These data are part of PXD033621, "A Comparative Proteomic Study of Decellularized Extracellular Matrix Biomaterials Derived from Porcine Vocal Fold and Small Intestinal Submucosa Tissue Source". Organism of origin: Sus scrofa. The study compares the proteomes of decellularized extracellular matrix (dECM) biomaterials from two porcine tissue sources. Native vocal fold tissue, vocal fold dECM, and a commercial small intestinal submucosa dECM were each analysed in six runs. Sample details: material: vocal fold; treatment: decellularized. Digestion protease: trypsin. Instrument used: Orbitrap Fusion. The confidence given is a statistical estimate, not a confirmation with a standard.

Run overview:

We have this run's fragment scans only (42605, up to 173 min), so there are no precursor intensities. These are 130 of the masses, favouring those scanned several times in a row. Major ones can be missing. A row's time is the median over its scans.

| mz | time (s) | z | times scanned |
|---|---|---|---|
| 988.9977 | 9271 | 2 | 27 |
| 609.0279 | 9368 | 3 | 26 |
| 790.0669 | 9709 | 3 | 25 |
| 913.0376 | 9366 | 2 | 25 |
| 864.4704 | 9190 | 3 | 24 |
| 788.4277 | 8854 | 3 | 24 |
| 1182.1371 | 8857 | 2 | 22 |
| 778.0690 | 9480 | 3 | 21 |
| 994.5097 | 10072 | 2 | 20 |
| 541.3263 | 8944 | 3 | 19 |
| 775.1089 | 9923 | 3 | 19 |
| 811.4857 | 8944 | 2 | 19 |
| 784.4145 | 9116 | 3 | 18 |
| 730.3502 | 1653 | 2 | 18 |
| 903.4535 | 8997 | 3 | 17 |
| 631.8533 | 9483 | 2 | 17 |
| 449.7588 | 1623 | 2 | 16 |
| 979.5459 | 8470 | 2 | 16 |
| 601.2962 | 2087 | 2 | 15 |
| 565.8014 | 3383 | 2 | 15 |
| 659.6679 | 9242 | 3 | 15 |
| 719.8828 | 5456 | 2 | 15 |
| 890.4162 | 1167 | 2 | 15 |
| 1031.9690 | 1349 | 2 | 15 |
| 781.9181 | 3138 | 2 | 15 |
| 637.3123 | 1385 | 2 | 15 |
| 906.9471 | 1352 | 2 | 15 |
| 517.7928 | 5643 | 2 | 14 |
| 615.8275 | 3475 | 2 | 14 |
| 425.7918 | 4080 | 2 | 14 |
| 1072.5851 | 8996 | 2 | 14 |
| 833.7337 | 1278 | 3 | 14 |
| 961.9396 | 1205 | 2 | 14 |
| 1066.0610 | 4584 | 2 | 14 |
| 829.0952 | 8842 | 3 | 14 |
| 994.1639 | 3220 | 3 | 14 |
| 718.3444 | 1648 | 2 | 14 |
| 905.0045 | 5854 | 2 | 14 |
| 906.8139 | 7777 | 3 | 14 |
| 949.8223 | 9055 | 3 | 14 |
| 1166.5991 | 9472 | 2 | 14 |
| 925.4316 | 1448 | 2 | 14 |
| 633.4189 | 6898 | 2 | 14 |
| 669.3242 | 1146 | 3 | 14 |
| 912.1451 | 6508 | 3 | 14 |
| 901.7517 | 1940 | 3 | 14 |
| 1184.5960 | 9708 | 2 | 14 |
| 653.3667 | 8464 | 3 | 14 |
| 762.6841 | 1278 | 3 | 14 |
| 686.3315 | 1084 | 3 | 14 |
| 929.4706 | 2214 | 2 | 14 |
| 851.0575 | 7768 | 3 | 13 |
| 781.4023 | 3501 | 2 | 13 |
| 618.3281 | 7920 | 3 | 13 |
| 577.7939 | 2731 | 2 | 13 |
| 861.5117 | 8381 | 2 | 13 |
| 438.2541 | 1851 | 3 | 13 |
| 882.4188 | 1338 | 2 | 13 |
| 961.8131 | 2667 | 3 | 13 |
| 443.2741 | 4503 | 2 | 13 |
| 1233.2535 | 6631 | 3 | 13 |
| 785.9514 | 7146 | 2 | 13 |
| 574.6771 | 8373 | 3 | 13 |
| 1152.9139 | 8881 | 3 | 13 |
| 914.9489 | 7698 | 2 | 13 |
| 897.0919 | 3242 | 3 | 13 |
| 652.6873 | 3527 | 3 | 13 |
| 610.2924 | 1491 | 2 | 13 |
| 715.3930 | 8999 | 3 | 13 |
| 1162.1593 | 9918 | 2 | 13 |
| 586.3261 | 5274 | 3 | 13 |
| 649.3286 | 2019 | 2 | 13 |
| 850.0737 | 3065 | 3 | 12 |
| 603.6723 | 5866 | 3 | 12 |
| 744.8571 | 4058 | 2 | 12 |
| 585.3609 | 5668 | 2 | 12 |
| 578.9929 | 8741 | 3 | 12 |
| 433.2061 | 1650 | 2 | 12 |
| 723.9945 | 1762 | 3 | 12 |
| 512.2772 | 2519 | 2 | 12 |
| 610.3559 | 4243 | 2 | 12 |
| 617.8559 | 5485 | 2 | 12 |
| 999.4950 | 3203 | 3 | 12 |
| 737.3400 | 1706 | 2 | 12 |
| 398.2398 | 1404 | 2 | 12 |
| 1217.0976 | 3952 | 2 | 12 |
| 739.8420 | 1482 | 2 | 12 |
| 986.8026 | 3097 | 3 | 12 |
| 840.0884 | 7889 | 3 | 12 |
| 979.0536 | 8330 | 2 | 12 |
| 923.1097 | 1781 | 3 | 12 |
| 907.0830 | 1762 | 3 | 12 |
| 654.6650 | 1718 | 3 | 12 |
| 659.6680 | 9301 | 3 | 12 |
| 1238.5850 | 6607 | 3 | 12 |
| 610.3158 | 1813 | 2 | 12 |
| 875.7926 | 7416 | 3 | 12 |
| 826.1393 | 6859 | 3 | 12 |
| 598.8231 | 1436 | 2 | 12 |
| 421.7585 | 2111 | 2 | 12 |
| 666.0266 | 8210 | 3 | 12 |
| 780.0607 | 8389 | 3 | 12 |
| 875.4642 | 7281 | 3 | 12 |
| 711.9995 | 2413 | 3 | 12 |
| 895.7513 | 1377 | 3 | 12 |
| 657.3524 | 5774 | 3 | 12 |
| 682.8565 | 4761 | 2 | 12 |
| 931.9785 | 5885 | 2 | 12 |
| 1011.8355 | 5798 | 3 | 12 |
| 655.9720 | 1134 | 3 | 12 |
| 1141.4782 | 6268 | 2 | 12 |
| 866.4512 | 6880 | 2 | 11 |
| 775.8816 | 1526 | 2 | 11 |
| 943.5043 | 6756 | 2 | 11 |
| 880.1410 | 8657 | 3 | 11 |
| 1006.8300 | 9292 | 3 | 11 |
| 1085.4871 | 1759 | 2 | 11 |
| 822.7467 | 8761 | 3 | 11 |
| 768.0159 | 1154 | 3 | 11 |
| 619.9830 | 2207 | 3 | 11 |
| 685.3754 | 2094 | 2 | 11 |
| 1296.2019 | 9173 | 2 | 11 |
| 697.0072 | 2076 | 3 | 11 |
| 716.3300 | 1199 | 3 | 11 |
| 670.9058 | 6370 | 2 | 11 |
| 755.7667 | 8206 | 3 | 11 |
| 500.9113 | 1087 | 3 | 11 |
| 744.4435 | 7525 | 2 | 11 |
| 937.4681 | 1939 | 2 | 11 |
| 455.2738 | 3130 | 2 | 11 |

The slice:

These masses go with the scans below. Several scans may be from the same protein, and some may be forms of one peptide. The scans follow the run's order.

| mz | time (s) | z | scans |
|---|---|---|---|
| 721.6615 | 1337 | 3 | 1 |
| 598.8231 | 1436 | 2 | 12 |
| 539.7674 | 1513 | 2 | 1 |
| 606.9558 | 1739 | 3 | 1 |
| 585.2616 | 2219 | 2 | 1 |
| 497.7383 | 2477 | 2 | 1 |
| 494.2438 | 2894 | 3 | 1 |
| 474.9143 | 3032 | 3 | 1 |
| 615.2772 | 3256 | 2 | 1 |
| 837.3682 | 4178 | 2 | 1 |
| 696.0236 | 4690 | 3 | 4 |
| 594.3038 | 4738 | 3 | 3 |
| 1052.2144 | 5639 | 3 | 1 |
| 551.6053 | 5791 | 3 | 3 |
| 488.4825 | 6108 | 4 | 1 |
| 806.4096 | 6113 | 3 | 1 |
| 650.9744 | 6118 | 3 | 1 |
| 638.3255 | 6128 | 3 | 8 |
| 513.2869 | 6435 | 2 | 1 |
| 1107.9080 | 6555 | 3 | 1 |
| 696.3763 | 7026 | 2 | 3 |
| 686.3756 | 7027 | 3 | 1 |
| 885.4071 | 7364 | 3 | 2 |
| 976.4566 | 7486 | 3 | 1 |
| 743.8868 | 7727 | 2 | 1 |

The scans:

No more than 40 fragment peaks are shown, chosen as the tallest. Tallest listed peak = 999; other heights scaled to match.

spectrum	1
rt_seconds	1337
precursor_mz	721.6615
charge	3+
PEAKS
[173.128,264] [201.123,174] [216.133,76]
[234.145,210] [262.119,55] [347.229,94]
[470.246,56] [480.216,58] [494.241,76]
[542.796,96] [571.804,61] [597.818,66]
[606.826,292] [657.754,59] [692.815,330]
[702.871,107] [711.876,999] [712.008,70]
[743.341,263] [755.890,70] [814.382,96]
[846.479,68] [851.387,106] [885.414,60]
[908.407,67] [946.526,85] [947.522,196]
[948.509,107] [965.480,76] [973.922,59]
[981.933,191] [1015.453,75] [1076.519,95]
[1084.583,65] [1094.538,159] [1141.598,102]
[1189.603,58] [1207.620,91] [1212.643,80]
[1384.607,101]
Peptide: TVFNSETPSGQNSAGTDASHR
Match confidence: probable, 90%
Close rivals: none found
Protein: Target of myb1 membrane trafficking protein (TOM1, A0A8D1FVC2)
Matched peaks: 173.128 is a2; 201.123 is b2; 470.246 is y4; 692.815 is y14²⁺; 743.341 is y7; 814.382 is y8; 851.387 is y17²⁺; 908.407 is y18²⁺; 981.933 is y19²⁺; 1015.453 is y10; 1384.607 is y14

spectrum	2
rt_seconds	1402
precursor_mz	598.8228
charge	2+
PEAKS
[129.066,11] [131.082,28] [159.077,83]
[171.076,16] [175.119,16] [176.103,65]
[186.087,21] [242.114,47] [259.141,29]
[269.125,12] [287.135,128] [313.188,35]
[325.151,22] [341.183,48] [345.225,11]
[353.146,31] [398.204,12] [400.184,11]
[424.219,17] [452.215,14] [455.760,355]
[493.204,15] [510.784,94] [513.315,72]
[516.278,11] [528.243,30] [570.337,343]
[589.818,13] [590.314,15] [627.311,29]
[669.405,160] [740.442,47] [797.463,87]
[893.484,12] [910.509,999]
Peptide: ASPGSGGGQPLLR
Match confidence: probable, 90%
Close rivals: none found
Protein: Sarcosine dehydrogenase, mitochondrial (A0A8D1BQY7)
Matched peaks: 131.082 is a2; 159.077 is b2; 175.119 is y1; 400.184 is b5; 510.784 is y11-H2O²⁺; 589.818 is parent-H2O²⁺; 590.314 is parent-NH3²⁺; 740.442 is y7; 797.463 is y8

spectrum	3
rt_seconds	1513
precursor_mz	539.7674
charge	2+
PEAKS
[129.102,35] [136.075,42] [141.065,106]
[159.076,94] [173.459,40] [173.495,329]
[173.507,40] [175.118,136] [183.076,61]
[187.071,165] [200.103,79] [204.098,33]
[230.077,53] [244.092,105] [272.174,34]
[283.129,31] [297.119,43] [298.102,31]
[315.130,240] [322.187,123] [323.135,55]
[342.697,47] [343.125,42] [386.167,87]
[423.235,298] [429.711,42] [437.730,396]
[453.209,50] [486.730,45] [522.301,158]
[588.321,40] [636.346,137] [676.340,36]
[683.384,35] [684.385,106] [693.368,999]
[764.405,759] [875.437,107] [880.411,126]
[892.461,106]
Peptide: ADQAGNVTFR
Match confidence: confident, 99%
Close rivals: none found
Protein: Succinyl-CoA:3-ketoacid coenzyme A transferase 1, mitochondrial (OXCT1, Q29551)
Matched peaks: 159.076 is a2; 175.118 is y1; 187.071 is b2; 200.103 is int. QA; 244.092 is int. DQ; 297.119 is b3-H2O; 298.102 is b3-NH3; 315.130 is b3; 322.187 is y2; 386.167 is b4; 423.235 is y3; 437.730 is y8-H2O²⁺; 522.301 is y4; 636.346 is y5; 676.340 is y6-NH3; 693.368 is y6; 764.405 is y7; 875.437 is y8-NH3; 892.461 is y8

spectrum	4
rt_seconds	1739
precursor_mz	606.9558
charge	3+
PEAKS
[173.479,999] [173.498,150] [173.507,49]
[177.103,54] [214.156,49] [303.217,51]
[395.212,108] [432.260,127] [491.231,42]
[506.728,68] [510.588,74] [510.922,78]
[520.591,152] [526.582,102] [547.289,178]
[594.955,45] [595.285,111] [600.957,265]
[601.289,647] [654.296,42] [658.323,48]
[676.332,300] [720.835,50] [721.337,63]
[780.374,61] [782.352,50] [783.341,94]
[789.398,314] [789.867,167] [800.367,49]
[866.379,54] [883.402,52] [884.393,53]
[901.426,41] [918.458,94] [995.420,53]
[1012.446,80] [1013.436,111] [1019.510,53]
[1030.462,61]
Peptide: QLHEYETELEDERK
Match confidence: confident, 99%
Close rivals: none found
Protein: Myosin-11 (A0A8D1AHE1)
Matched peaks: 214.156 is a2; 303.217 is y2; 395.212 is y6²⁺; 432.260 is y3; 491.231 is b4-NH3; 506.728 is b8-H2O²⁺; 526.582 is y12³⁺; 547.289 is y4; 600.957 is parent-H2O³⁺; 601.289 is parent-NH3³⁺; 654.296 is b5-NH3; 658.323 is y5-H2O; 676.332 is y5; 720.835 is y11²⁺; 721.337 is y11²⁺+i; 782.352 is b6-H2O; 783.341 is b6-NH3; 800.367 is b6; 883.402 is b7-H2O; 884.393 is b7-NH3; 901.426 is y7-NH3; 918.458 is y7; 1012.446 is b8-H2O; 1013.436 is b8-NH3; 1019.510 is y8; 1030.462 is b8

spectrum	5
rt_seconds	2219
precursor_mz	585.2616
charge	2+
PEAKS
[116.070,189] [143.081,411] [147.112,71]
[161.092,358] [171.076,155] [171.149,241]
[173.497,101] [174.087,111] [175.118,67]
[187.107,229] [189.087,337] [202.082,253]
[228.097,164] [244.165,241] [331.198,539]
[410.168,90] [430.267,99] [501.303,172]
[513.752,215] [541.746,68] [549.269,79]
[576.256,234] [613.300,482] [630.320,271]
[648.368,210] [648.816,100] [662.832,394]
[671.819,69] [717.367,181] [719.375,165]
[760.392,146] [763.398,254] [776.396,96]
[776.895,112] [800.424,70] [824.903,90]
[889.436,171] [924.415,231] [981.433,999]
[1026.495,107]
Peptide: STGC[Carboxymethyl]DFAVSPK
Match confidence: confident, 99%
Close rivals: none found
Protein: Succinyl-CoA:3-ketoacid coenzyme A transferase 1, mitochondrial (OXCT1, Q29551)
Matched peaks: 147.112 is y1; 161.092 is a2; 171.076 is b2-H2O; 187.107 is int. VS; 189.087 is b2; 228.097 is b3-H2O; 244.165 is y2; 331.198 is y3; 430.267 is y4; 501.303 is y5; 541.746 is y10²⁺; 576.256 is parent-H2O²⁺; 648.368 is y6; 763.398 is y7; 924.415 is y8; 981.433 is y9

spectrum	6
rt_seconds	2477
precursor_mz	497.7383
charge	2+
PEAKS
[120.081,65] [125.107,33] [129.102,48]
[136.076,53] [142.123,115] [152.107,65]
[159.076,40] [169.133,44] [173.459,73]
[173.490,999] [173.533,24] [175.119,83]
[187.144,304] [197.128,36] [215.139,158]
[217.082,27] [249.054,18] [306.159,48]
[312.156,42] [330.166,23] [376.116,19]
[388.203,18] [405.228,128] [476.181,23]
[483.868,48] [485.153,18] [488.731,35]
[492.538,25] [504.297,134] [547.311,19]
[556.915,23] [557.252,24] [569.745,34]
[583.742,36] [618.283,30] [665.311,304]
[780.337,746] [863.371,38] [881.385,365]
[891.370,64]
Peptide: LTDC[Carboxymethyl]VVMR
Match confidence: confident, 99%
Close rivals: none found
Protein: Heterogeneous nuclear ribonucleoproteins A2/B1 (HNRNPA2B1, A0A8D1R1L4)
Matched peaks: 175.119 is y1; 187.144 is a2; 197.128 is b2-H2O; 215.139 is b2; 217.082 is int. TD; 306.159 is y2; 312.156 is b3-H2O; 330.166 is b3; 376.116 is int. DC[Carboxymethyl]V; 388.203 is y3-NH3; 405.228 is y3; 488.731 is parent-H2O²⁺; 504.297 is y4; 665.311 is y5; 780.337 is y6; 863.371 is y7-H2O; 881.385 is y7

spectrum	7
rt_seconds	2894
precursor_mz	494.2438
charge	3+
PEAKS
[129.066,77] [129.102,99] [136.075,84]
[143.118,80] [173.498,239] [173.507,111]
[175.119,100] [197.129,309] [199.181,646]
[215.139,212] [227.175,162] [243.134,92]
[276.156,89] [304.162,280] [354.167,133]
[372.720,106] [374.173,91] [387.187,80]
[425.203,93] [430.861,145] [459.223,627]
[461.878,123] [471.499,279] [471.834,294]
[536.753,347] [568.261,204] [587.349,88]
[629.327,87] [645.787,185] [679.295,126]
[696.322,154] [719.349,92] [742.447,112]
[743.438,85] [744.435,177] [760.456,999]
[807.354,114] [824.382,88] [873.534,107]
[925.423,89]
Peptide: EIEALTQQYEEK
Match confidence: confident, 99%
Close rivals: none found
Protein: Myosin-11 (A0A8D1AHE1)
Matched peaks: 129.102 is y1-H2O; 136.075 is Y immonium; 215.139 is a2; 243.134 is b2; 276.156 is y2; 354.167 is b3-H2O; 387.187 is y3-H2O; 425.203 is b4-H2O; 568.261 is y4; 679.295 is y5-NH3; 696.322 is y5; 807.354 is y6-NH3; 824.382 is y6; 925.423 is y7

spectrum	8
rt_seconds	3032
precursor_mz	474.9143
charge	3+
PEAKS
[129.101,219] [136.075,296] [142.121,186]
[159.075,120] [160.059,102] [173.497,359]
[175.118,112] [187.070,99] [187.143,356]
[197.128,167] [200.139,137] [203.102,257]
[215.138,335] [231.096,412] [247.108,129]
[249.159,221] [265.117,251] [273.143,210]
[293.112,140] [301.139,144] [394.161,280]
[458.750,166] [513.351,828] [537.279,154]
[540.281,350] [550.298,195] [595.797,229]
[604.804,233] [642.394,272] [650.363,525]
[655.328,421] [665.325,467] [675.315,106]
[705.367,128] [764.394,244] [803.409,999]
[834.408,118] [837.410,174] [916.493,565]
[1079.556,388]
Peptide: ITEYLC[Carboxymethyl]EPLRK
Match confidence: confident, 99%
Close rivals: none found
Protein: AP complex subunit beta (AP2B1, A0A8D1RIH7)
Matched peaks: 129.101 is y1-H2O; 136.075 is Y immonium; 187.143 is a2; 197.128 is b2-H2O; 200.139 is y3-NH3²⁺; 203.102 is int. TE-CO; 215.138 is b2; 231.096 is int. TE; 265.117 is int. EY-CO; 293.112 is int. EY; 394.161 is int. TEY; 458.750 is y7²⁺; 513.351 is y4; 540.281 is y8²⁺; 595.797 is y9-H2O²⁺; 604.804 is y9²⁺; 642.394 is y5; 655.328 is y10²⁺; 803.409 is y6; 916.493 is y7; 1079.556 is y8

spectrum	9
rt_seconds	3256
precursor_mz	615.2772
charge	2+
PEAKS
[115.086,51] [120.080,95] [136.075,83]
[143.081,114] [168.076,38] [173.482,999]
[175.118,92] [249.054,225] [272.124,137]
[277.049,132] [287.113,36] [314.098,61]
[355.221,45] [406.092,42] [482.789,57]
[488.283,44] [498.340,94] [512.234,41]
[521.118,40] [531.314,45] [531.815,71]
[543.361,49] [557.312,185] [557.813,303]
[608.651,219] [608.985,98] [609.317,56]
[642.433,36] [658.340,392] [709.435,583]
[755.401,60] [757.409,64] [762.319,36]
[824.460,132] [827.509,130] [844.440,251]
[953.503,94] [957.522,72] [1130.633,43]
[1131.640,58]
Peptide: DC[Carboxymethyl]EDPNPLIR
Match confidence: confident, 99%
Close rivals: none found
Protein: AP complex subunit beta (AP2B1, A0A8D1RIH7)
Matched peaks: 175.118 is y1; 249.054 is a2; 277.049 is b2; 355.221 is y6²⁺; 406.092 is b3; 498.340 is y4; 521.118 is b4; 709.435 is y6; 824.460 is y7; 953.503 is y8

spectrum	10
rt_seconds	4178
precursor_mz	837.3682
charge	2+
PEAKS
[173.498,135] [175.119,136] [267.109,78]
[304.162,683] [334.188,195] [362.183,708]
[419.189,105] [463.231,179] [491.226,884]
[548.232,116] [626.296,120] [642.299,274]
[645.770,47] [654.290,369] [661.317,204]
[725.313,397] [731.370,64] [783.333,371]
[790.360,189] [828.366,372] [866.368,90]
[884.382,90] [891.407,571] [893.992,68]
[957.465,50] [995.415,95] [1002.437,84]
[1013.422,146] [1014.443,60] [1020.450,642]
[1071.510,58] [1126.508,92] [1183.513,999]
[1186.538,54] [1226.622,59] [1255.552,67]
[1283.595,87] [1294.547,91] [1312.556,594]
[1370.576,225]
Peptide: [Gln->pyro-Glu]-QLHEYETELEDER
Match confidence: confident, 99%
Close rivals: none found
Protein: Myosin-11 (A0A8D1AHE1)
Matched peaks: 175.119 is y1; 267.109 is int. HE; 304.162 is y2; 334.188 is a3; 362.183 is b3; 419.189 is y3; 463.231 is a4; 491.226 is b4; 548.232 is y4; 626.296 is a5; 654.290 is b5; 661.317 is y5; 725.313 is y11²⁺; 783.333 is b6; 790.360 is y6; 828.366 is parent-H2O²⁺; 866.368 is b7-H2O; 884.382 is b7; 891.407 is y7; 995.415 is b8-H2O; 1002.437 is y8-H2O; 1013.422 is b8; 1020.450 is y8; 1126.508 is b9; 1183.513 is y9; 1255.552 is b10; 1294.547 is y10-H2O; 1312.556 is y10; 1370.576 is b11

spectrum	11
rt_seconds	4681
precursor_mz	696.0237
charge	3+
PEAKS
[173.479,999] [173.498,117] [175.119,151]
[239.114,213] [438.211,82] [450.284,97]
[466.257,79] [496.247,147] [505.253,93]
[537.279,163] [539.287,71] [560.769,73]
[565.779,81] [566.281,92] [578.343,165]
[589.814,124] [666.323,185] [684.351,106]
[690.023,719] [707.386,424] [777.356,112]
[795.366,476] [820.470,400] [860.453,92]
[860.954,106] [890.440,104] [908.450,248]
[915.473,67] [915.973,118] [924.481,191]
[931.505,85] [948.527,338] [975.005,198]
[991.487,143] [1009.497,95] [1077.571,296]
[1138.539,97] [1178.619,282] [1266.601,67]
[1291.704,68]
Peptide: HTQAVEELTEQLEQFKR
Match confidence: confident, 99%
Close rivals: none found
Protein: Myosin-11 (A0A8D1AHE1)
Matched peaks: 175.119 is y1; 239.114 is b2; 438.211 is b4; 450.284 is y3; 466.257 is y7-NH3²⁺; 496.247 is b9-H2O²⁺; 505.253 is b9²⁺; 537.279 is b5; 539.287 is y8²⁺; 560.769 is b10-H2O²⁺; 578.343 is y4; 589.814 is y9²⁺; 666.323 is b6; 690.023 is parent-H2O³⁺; 707.386 is y5; 777.356 is b7-H2O; 795.366 is b7; 820.470 is y6; 860.453 is y14²⁺; 860.954 is y14²⁺+i; 890.440 is b8-H2O; 908.450 is b8; 915.473 is y15-H2O²⁺; 915.973 is y15-NH3²⁺; 924.481 is y15²⁺; 931.505 is y7-NH3; 948.527 is y7; 975.005 is y16²⁺; 991.487 is b9-H2O; 1009.497 is b9; 1077.571 is y8; 1138.539 is b10; 1178.619 is y9; 1266.601 is b11; 1291.704 is y10

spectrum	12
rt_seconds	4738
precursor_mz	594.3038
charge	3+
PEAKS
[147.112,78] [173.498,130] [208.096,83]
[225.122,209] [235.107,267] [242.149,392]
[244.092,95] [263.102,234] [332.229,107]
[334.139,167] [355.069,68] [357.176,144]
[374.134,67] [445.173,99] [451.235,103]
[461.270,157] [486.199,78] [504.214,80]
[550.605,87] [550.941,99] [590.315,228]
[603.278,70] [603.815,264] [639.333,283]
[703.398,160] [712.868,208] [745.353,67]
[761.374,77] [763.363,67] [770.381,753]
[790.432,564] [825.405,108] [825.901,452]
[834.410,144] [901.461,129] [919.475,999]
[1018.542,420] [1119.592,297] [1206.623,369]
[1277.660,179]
Peptide: LQDFASTVESLEEGKK
Match confidence: confident, 99%
Close rivals: none found
Protein: Myosin-11 (A0A8D1AHE1)
Matched peaks: 147.112 is y1; 225.122 is b2-NH3; 235.107 is int. DF-CO; 242.149 is b2; 244.092 is int. QD; 263.102 is int. DF; 332.229 is y3; 334.139 is int. DFA; 357.176 is b3; 451.235 is y8-H2O²⁺; 461.270 is y4; 590.315 is y5; 603.815 is y11²⁺; 639.333 is y12²⁺; 703.398 is y6; 712.868 is y13²⁺; 745.353 is b7-H2O; 761.374 is y14-H2O²⁺; 763.363 is b7; 770.381 is y14²⁺; 790.432 is y7; 825.405 is y15-H2O²⁺; 825.901 is y15-NH3²⁺; 834.410 is y15²⁺; 901.461 is y8-H2O; 919.475 is y8; 1018.542 is y9; 1119.592 is y10; 1206.623 is y11; 1277.660 is y12

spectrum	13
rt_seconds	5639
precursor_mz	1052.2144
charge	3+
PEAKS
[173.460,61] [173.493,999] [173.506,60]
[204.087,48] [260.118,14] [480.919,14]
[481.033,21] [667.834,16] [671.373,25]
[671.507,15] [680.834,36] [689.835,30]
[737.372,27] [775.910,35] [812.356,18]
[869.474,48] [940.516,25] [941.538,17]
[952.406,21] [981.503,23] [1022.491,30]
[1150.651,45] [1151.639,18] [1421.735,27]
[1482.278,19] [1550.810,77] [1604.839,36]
Peptide: GDSSQHTVPLPTSALLPSDTPIAPTPEQIGK
Match confidence: probable, 90%
Close rivals: none found
Protein: Target of myb1 membrane trafficking protein (TOM1, A0A8D1FVC2)
Matched peaks: 671.373 is y6; 680.834 is b14-H2O²⁺; 689.835 is b14²⁺; 737.372 is b15-H2O²⁺; 775.910 is y15²⁺; 812.356 is b8; 869.474 is y8; 940.516 is y9; 1022.491 is b10; 1150.651 is y11; 1550.810 is y15; 1604.839 is b16

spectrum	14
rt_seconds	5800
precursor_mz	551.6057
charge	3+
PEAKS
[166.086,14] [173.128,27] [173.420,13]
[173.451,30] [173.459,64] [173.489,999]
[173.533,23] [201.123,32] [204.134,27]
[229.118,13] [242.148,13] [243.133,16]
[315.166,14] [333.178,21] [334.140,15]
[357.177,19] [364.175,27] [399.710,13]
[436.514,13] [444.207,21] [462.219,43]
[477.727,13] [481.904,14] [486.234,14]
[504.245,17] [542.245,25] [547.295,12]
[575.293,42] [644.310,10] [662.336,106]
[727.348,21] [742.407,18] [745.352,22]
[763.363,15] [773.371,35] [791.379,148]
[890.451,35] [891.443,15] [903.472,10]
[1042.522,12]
Relative to scan 12, the neutral mass is about 128.09 Da lighter. Recurring here: that scan's b2, b3 and b7. Shifted by that mass: that scan's y3 to 204.134 (y2 here), y4 to 333.178 (y3 here), y5 to 462.219 (y4 here), y7 to 662.336 (y6 here), y8 to 791.379 (y7 here).
Peptide: LQDFASTVESLEEGK
Match confidence: confident, 99%
Close rivals: none found
Protein: Myosin-11 (A0A8D1AHE1)
Matched peaks: 204.134 is y2; 242.148 is b2; 315.166 is y3-H2O; 333.178 is y3; 334.140 is int. DFA; 357.177 is b3; 444.207 is y4-H2O; 462.219 is y4; 486.234 is b4-H2O; 504.245 is b4; 644.310 is b6-H2O; 662.336 is y6; 745.352 is b7-H2O; 763.363 is b7; 773.371 is y7-H2O; 791.379 is y7; 890.451 is y8

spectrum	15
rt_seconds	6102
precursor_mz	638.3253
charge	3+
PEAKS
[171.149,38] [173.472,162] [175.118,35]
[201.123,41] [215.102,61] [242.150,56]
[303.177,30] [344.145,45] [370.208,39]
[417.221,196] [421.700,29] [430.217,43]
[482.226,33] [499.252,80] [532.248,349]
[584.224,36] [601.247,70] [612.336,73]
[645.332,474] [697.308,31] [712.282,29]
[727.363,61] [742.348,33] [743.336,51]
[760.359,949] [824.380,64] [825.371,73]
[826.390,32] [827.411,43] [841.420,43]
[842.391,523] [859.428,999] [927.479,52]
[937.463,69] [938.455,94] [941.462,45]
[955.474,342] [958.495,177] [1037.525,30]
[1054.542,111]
Peptide: LQQELDDLVVDLDNQR
Match confidence: confident, 99%
Close rivals: none found
Protein: Myosin-11 (A0A8D1AHE1)
Matched peaks: 175.118 is y1; 215.102 is int. VD; 242.150 is b2; 303.177 is y2; 344.145 is int. LDD; 370.208 is b3; 417.221 is y3; 421.700 is y7-NH3²⁺; 430.217 is y7²⁺; 482.226 is b4-NH3; 499.252 is b4; 532.248 is y4; 612.336 is b5; 645.332 is y5; 727.363 is b6; 742.348 is y6-H2O; 743.336 is y6-NH3; 760.359 is y6; 824.380 is b7-H2O; 825.371 is b7-NH3; 827.411 is y14-H2O²⁺; 841.420 is y7-H2O; 842.391 is b7; 859.428 is y7; 927.479 is a8; 937.463 is b8-H2O; 938.455 is b8-NH3; 941.462 is y8-NH3; 955.474 is b8; 958.495 is y8; 1037.525 is b9-NH3; 1054.542 is b9

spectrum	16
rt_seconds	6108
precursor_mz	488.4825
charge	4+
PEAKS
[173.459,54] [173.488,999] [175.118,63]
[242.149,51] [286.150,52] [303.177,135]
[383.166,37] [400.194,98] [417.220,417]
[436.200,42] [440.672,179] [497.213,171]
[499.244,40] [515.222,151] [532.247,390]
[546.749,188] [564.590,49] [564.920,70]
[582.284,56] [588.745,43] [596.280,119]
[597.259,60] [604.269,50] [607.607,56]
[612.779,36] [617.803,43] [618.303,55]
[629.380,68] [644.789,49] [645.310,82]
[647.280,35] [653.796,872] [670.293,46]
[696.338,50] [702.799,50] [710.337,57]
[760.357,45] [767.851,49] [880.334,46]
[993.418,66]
Compared with scan 15, the neutral mass is about 37.95 Da heavier. Recurring here: scan 15's b2, y1, y2, y3, y4 and y6. Shifted by that mass: scan 15's b7 to 880.334, b8 to 993.418.
Peptide: LQQELDDLVVDLDNQR and a calcium ion in place of two protons (+37.947 Da), position not fixed by the fragments
Match confidence: probable, 90%
Close rivals: none found
Protein: Myosin-11 (A0A8D1AHE1)
Matched peaks: 175.118 is y1; 242.149 is b2; 286.150 is y2-NH3; 303.177 is y2; 400.194 is y3-NH3; 417.220 is y3; 515.222 is y4-NH3; 532.247 is y4; 670.293 is y11²⁺; 760.357 is y6; 880.334 is b7; 993.418 is b8

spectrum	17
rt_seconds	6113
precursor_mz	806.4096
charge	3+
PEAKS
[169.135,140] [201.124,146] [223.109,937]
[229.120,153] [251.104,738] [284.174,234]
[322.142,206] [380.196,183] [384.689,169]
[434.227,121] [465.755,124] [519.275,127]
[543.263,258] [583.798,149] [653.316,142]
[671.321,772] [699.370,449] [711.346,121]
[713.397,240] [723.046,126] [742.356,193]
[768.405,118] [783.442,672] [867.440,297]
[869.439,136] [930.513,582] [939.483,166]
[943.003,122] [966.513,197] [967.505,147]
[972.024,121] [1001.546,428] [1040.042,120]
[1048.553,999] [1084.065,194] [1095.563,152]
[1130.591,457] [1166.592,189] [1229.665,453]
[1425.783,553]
Peptide: SYAPGGPAYQPVVEAFGTDILHK
Match confidence: probable, 90%
Close rivals: none found
Protein: Bifunctional coenzyme A synthase (COASY, Q8MIR4)
Matched peaks: 201.124 is int. VE-CO; 223.109 is a2; 229.120 is int. VE; 251.104 is b2; 284.174 is y2; 322.142 is b3; 380.196 is int. PGGPA; 465.755 is y8²⁺; 543.263 is int. PGGPAY; 699.370 is y20³⁺; 713.397 is y13²⁺; 723.046 is y21³⁺; 783.442 is y7; 930.513 is y8; 943.003 is y17²⁺; 1001.546 is y9; 1040.042 is y20-NH3²⁺; 1048.553 is y20²⁺; 1084.065 is y21²⁺; 1130.591 is y10; 1229.665 is y11; 1425.783 is y13

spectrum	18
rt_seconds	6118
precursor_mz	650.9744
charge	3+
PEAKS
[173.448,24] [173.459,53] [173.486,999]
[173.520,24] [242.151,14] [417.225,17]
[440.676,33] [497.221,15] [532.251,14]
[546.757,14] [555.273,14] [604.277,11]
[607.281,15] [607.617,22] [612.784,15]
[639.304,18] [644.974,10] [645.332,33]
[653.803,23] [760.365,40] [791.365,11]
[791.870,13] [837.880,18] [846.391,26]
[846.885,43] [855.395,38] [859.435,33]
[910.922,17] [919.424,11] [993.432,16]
Same neutral mass as scan 16, at another charge and at about the same time. A modification may sit on another residue here, which would move the fragments between the two sites. Recurring here: scan 16's b2, b8, y3, y4 and y6.
Peptide: LQQELDDLVVDLDNQR + a calcium ion in place of two protons (+37.947 Da) (site open)
Match confidence: probable, 90%
Close rivals: none found
Protein: Myosin-11 (A0A8D1AHE1)
Matched peaks: 242.151 is b2; 417.225 is y3; 532.251 is y4; 604.277 is y10-NH3²⁺; 612.784 is y10²⁺; 644.974 is parent-H2O³⁺; 645.332 is y5; 760.365 is y6; 791.365 is y13²⁺; 791.870 is y13²⁺+i; 846.391 is y14-H2O²⁺; 846.885 is y14-NH3²⁺; 855.395 is y14²⁺; 859.435 is y7; 919.424 is y15²⁺; 993.432 is b8

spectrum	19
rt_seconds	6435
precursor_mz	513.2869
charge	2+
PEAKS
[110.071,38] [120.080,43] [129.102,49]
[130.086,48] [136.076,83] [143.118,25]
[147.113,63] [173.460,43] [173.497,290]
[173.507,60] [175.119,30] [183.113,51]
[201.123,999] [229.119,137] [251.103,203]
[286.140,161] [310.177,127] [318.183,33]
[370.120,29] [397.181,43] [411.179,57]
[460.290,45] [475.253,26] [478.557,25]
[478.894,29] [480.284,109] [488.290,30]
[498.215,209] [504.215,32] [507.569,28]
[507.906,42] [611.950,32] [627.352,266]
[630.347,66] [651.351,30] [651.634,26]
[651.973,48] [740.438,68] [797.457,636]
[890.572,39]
Peptide: DLGLFGLYK
Match confidence: confident, 99%
Close rivals: none found
Protein: Solute carrier family 25 member 12 (SLC25A12, A0A8D1PGY1)
Matched peaks: 120.080 is F immonium; 129.102 is y1-H2O; 130.086 is y1-NH3; 136.076 is Y immonium; 147.113 is y1; 201.123 is a2; 229.119 is b2; 286.140 is b3; 310.177 is y2; 318.183 is int. GLF; 480.284 is y4; 627.352 is y5; 740.438 is y6; 797.457 is y7

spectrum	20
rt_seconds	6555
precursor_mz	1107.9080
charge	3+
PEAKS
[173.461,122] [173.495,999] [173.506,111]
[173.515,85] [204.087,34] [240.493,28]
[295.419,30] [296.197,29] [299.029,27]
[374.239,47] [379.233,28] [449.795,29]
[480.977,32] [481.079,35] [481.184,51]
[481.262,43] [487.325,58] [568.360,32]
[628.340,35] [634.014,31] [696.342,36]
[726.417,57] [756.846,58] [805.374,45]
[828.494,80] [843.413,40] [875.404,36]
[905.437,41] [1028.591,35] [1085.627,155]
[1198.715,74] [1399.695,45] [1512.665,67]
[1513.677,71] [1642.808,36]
Peptide: FLVDGQWTHDPSEPVVTSQLGTVNNIIQVK
Match confidence: probable, 90%
Close rivals: none found
Protein: 5'-AMP-activated protein kinase subunit beta-1 (PRKAB1, P80387)
Matched peaks: 296.197 is int. PVV; 374.239 is y3; 487.325 is y4; 756.846 is b13²⁺; 805.374 is b14²⁺; 828.494 is y7; 1028.591 is y9; 1085.627 is y10; 1198.715 is y11; 1512.665 is b13; 1513.677 is b13+i

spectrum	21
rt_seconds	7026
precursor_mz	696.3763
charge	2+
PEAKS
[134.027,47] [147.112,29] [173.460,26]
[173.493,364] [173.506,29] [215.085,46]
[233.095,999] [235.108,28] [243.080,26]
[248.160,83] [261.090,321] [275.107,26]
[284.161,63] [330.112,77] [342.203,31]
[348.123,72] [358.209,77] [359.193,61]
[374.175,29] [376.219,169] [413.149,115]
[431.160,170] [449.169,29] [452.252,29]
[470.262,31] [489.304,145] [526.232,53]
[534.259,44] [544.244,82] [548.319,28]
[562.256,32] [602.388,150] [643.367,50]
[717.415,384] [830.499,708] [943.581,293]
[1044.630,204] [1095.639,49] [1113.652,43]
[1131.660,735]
Peptide: C[Carboxymethyl]VSTLLDLIQTK
Match confidence: confident, 99%
Close rivals: none found
Protein: AP complex subunit beta (AP2B1, A0A8D1RIH7)
Matched peaks: 134.027 is a1; 147.112 is y1; 233.095 is a2; 243.080 is b2-H2O; 248.160 is y2; 261.090 is b2; 330.112 is b3-H2O; 342.203 is int. LLD; 348.123 is b3; 358.209 is y3-H2O; 359.193 is y3-NH3; 376.219 is y3; 431.160 is b4-H2O; 449.169 is b4; 470.262 is int. DLIQ; 489.304 is y4; 534.259 is a5; 544.244 is b5-H2O; 562.256 is b5; 602.388 is y5; 717.415 is y6; 830.499 is y7; 943.581 is y8; 1044.630 is y9; 1113.652 is y10-H2O; 1131.660 is y10

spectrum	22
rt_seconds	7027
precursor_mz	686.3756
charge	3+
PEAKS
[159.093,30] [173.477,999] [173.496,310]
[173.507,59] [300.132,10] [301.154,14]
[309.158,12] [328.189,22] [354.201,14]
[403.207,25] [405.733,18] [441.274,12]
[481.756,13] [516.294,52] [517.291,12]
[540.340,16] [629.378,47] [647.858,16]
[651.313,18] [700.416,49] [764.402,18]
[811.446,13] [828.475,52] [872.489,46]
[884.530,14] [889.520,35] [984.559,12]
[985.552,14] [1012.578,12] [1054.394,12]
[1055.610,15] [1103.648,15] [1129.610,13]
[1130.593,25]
Peptide: LDVLVNNAYAGVQAIINNR
Match confidence: confident, 99%
Close rivals: none found
Protein: Dehydrogenase/reductase SDR family member 1 (DHRS1, A0A8D1G0F8)
Matched peaks: 328.189 is b3; 403.207 is y3; 441.274 is b4; 516.294 is y4; 540.340 is b5; 629.378 is y5; 700.416 is y6; 811.446 is y7-NH3; 828.475 is y7; 984.559 is y9; 1055.610 is y10; 1130.593 is b11

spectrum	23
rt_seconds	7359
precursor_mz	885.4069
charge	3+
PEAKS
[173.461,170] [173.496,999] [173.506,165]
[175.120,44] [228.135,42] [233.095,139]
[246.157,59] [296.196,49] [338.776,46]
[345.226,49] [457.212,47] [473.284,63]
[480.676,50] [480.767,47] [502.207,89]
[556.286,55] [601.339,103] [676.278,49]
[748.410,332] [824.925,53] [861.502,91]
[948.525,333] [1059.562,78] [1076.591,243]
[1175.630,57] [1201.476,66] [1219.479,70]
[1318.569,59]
Peptide: C[Carboxymethyl]VPVVC[Carboxymethyl]DSSQESEVQSLFQQVAR
Match confidence: confident, 99%
Close rivals: none found
Protein: Dehydrogenase/reductase SDR family member 1 (DHRS1, A0A8D1G0F8)
Matched peaks: 175.120 is y1; 228.135 is int. VQ; 233.095 is a2; 246.157 is y2; 296.196 is int. VPV; 345.226 is y3; 457.212 is b4; 473.284 is y4; 556.286 is b5; 601.339 is y5; 748.410 is y6; 824.925 is y14²⁺; 861.502 is y7; 948.525 is y8; 1059.562 is y9-NH3; 1076.591 is y9

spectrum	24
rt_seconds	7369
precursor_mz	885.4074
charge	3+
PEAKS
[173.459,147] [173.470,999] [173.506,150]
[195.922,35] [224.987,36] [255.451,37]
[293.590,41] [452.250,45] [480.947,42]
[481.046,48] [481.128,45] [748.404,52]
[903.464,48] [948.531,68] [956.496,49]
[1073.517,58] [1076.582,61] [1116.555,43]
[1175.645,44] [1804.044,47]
Same precursor as scan 23 and at about the same time. Shared peaks include that scan's y6, y8 and y9.
Peptide: C[Carboxymethyl]VPVVC[Carboxymethyl]DSSQESEVQSLFQQVAR
Match confidence: possible, 60%
Close rivals: none found
Protein: Dehydrogenase/reductase SDR family member 1 (DHRS1, A0A8D1G0F8), if the peptide is right
Matched peaks: 748.404 is y6; 948.531 is y8; 1076.582 is y9; 1175.645 is y10

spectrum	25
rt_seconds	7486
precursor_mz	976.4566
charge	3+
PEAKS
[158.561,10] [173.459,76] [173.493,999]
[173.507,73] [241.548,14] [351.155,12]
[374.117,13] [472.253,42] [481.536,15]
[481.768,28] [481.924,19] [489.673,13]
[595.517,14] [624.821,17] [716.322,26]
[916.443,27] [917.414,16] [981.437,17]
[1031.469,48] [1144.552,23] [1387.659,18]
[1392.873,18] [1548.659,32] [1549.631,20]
Peptide: YPNKYESVIATLC[Carboxymethyl]ENLDSLDEPEAR
Match confidence: probable, 90%
Close rivals: none found
Protein: a variant or close relative of AP complex subunit beta (AP2B1, A0A8D1RIH7)
Matched peaks: 472.253 is y4; 624.821 is b11-H2O²⁺; 716.322 is y6; 916.443 is y8; 917.414 is y16²⁺; 1031.469 is y9; 1144.552 is y10; 1548.659 is y13

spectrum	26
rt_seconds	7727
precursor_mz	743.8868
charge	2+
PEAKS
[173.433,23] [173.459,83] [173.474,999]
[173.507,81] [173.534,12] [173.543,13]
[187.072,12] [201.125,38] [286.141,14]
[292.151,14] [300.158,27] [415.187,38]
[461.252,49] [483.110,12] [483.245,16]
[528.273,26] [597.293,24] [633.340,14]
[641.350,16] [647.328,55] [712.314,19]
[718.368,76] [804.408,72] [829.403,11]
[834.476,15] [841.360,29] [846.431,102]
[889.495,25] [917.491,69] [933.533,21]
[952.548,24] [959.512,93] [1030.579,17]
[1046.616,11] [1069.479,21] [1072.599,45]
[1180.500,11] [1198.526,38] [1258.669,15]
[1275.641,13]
Peptide: DLGELLQAWGAGTR
Match confidence: confident, 99%
Close rivals: none found
Protein: Coiled-coil domain-containing protein 22 (CCDC22, A0A8D1UY53)
Matched peaks: 201.125 is a2; 286.141 is b3; 300.158 is int. LGE; 415.187 is b4; 461.252 is y5; 528.273 is b5; 641.350 is b6; 647.328 is y6; 718.368 is y7; 829.403 is y8-NH3; 846.431 is y8; 959.512 is y9; 1072.599 is y10; 1258.669 is y12

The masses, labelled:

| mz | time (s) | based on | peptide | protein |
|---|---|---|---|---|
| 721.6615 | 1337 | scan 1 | TVFNSETPSGQNSAGTDASHR | TOM1 |
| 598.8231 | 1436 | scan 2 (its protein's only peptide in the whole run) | ASPGSGGGQPLLR | Sarcosine dehydrogenase, mitochondrial (A0A8D1BQY7) (rests on one peptide) |
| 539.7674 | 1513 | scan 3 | ADQAGNVTFR | OXCT1 |
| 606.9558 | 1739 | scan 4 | QLHEYETELEDERK | Myosin-11 (A0A8D1AHE1) |
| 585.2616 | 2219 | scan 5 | STGC[Carboxymethyl]DFAVSPK | OXCT1 |
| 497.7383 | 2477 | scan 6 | LTDC[Carboxymethyl]VVMR | HNRNPA2B1 |
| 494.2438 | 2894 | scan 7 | EIEALTQQYEEK | Myosin-11 (A0A8D1AHE1) |
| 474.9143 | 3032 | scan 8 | ITEYLC[Carboxymethyl]EPLRK | AP2B1 |
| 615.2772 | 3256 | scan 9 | DC[Carboxymethyl]EDPNPLIR | AP2B1 |
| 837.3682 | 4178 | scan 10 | [Gln->pyro-Glu]-QLHEYETELEDER | Myosin-11 (A0A8D1AHE1) |
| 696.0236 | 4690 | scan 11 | HTQAVEELTEQLEQFKR | Myosin-11 (A0A8D1AHE1) |
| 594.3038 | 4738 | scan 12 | LQDFASTVESLEEGKK | Myosin-11 (A0A8D1AHE1) |
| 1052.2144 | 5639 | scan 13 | GDSSQHTVPLPTSALLPSDTPIAPTPEQIGK | TOM1 |
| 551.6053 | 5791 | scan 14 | LQDFASTVESLEEGK | Myosin-11 (A0A8D1AHE1) |
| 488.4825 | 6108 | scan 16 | LQQELDDLVVDLDNQR with a calcium ion in place of two protons (+37.947 Da) (unlocalised) | Myosin-11 (A0A8D1AHE1) |
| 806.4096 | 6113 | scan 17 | SYAPGGPAYQPVVEAFGTDILHK | COASY |
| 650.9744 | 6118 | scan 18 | LQQELDDLVVDLDNQR, carrying a calcium ion in place of two protons (+37.947 Da) at an undetermined site | Myosin-11 (A0A8D1AHE1) |
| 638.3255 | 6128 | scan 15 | LQQELDDLVVDLDNQR | Myosin-11 (A0A8D1AHE1) |
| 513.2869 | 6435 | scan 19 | DLGLFGLYK | SLC25A12 |
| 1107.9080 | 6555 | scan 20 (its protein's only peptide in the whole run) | FLVDGQWTHDPSEPVVTSQLGTVNNIIQVK | PRKAB1 (rests on one peptide) |
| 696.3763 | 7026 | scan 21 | C[Carboxymethyl]VSTLLDLIQTK | AP2B1 |
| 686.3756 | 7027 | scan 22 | LDVLVNNAYAGVQAIINNR | DHRS1 |
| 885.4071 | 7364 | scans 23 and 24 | C[Carboxymethyl]VPVVC[Carboxymethyl]DSSQESEVQSLFQQVAR | DHRS1 |
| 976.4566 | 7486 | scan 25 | YPNKYESVIATLC[Carboxymethyl]ENLDSLDEPEAR | a variant or close relative of AP2B1 |
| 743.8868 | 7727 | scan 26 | DLGELLQAWGAGTR | CCDC22 |

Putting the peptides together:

- Scans 1 and 13: 2 peptides of Target of myb1 membrane trafficking protein (TOM1, A0A8D1FVC2). These scans cover residues 168-219 of its 546 residues.
- Scans 3 and 5: 2 peptides of Succinyl-CoA:3-ketoacid coenzyme A transferase 1, mitochondrial (OXCT1, Q29551). These scans cover residues 215-224 and 501-511 of its 520 residues.
- Scans 4, 7, 10, 11, 12, 14, 15, 16 and 18: 7 peptides of Myosin-11 (A0A8D1AHE1). These scans cover residues 1153-1169, 1332-1347, 1352-1363, 1377-1392 and 1549-1562 of its 1890 residues.
- Scans 8, 9, 21 and 25: 4 peptides of AP complex subunit beta (AP2B1, A0A8D1RIH7) or of its close relatives.
- Scans 22 and 23: 2 peptides of Dehydrogenase/reductase SDR family member 1 (DHRS1, A0A8D1G0F8). These scans cover residues 58-80 and 86-104 of its 325 residues. Scan 24 may belong here too.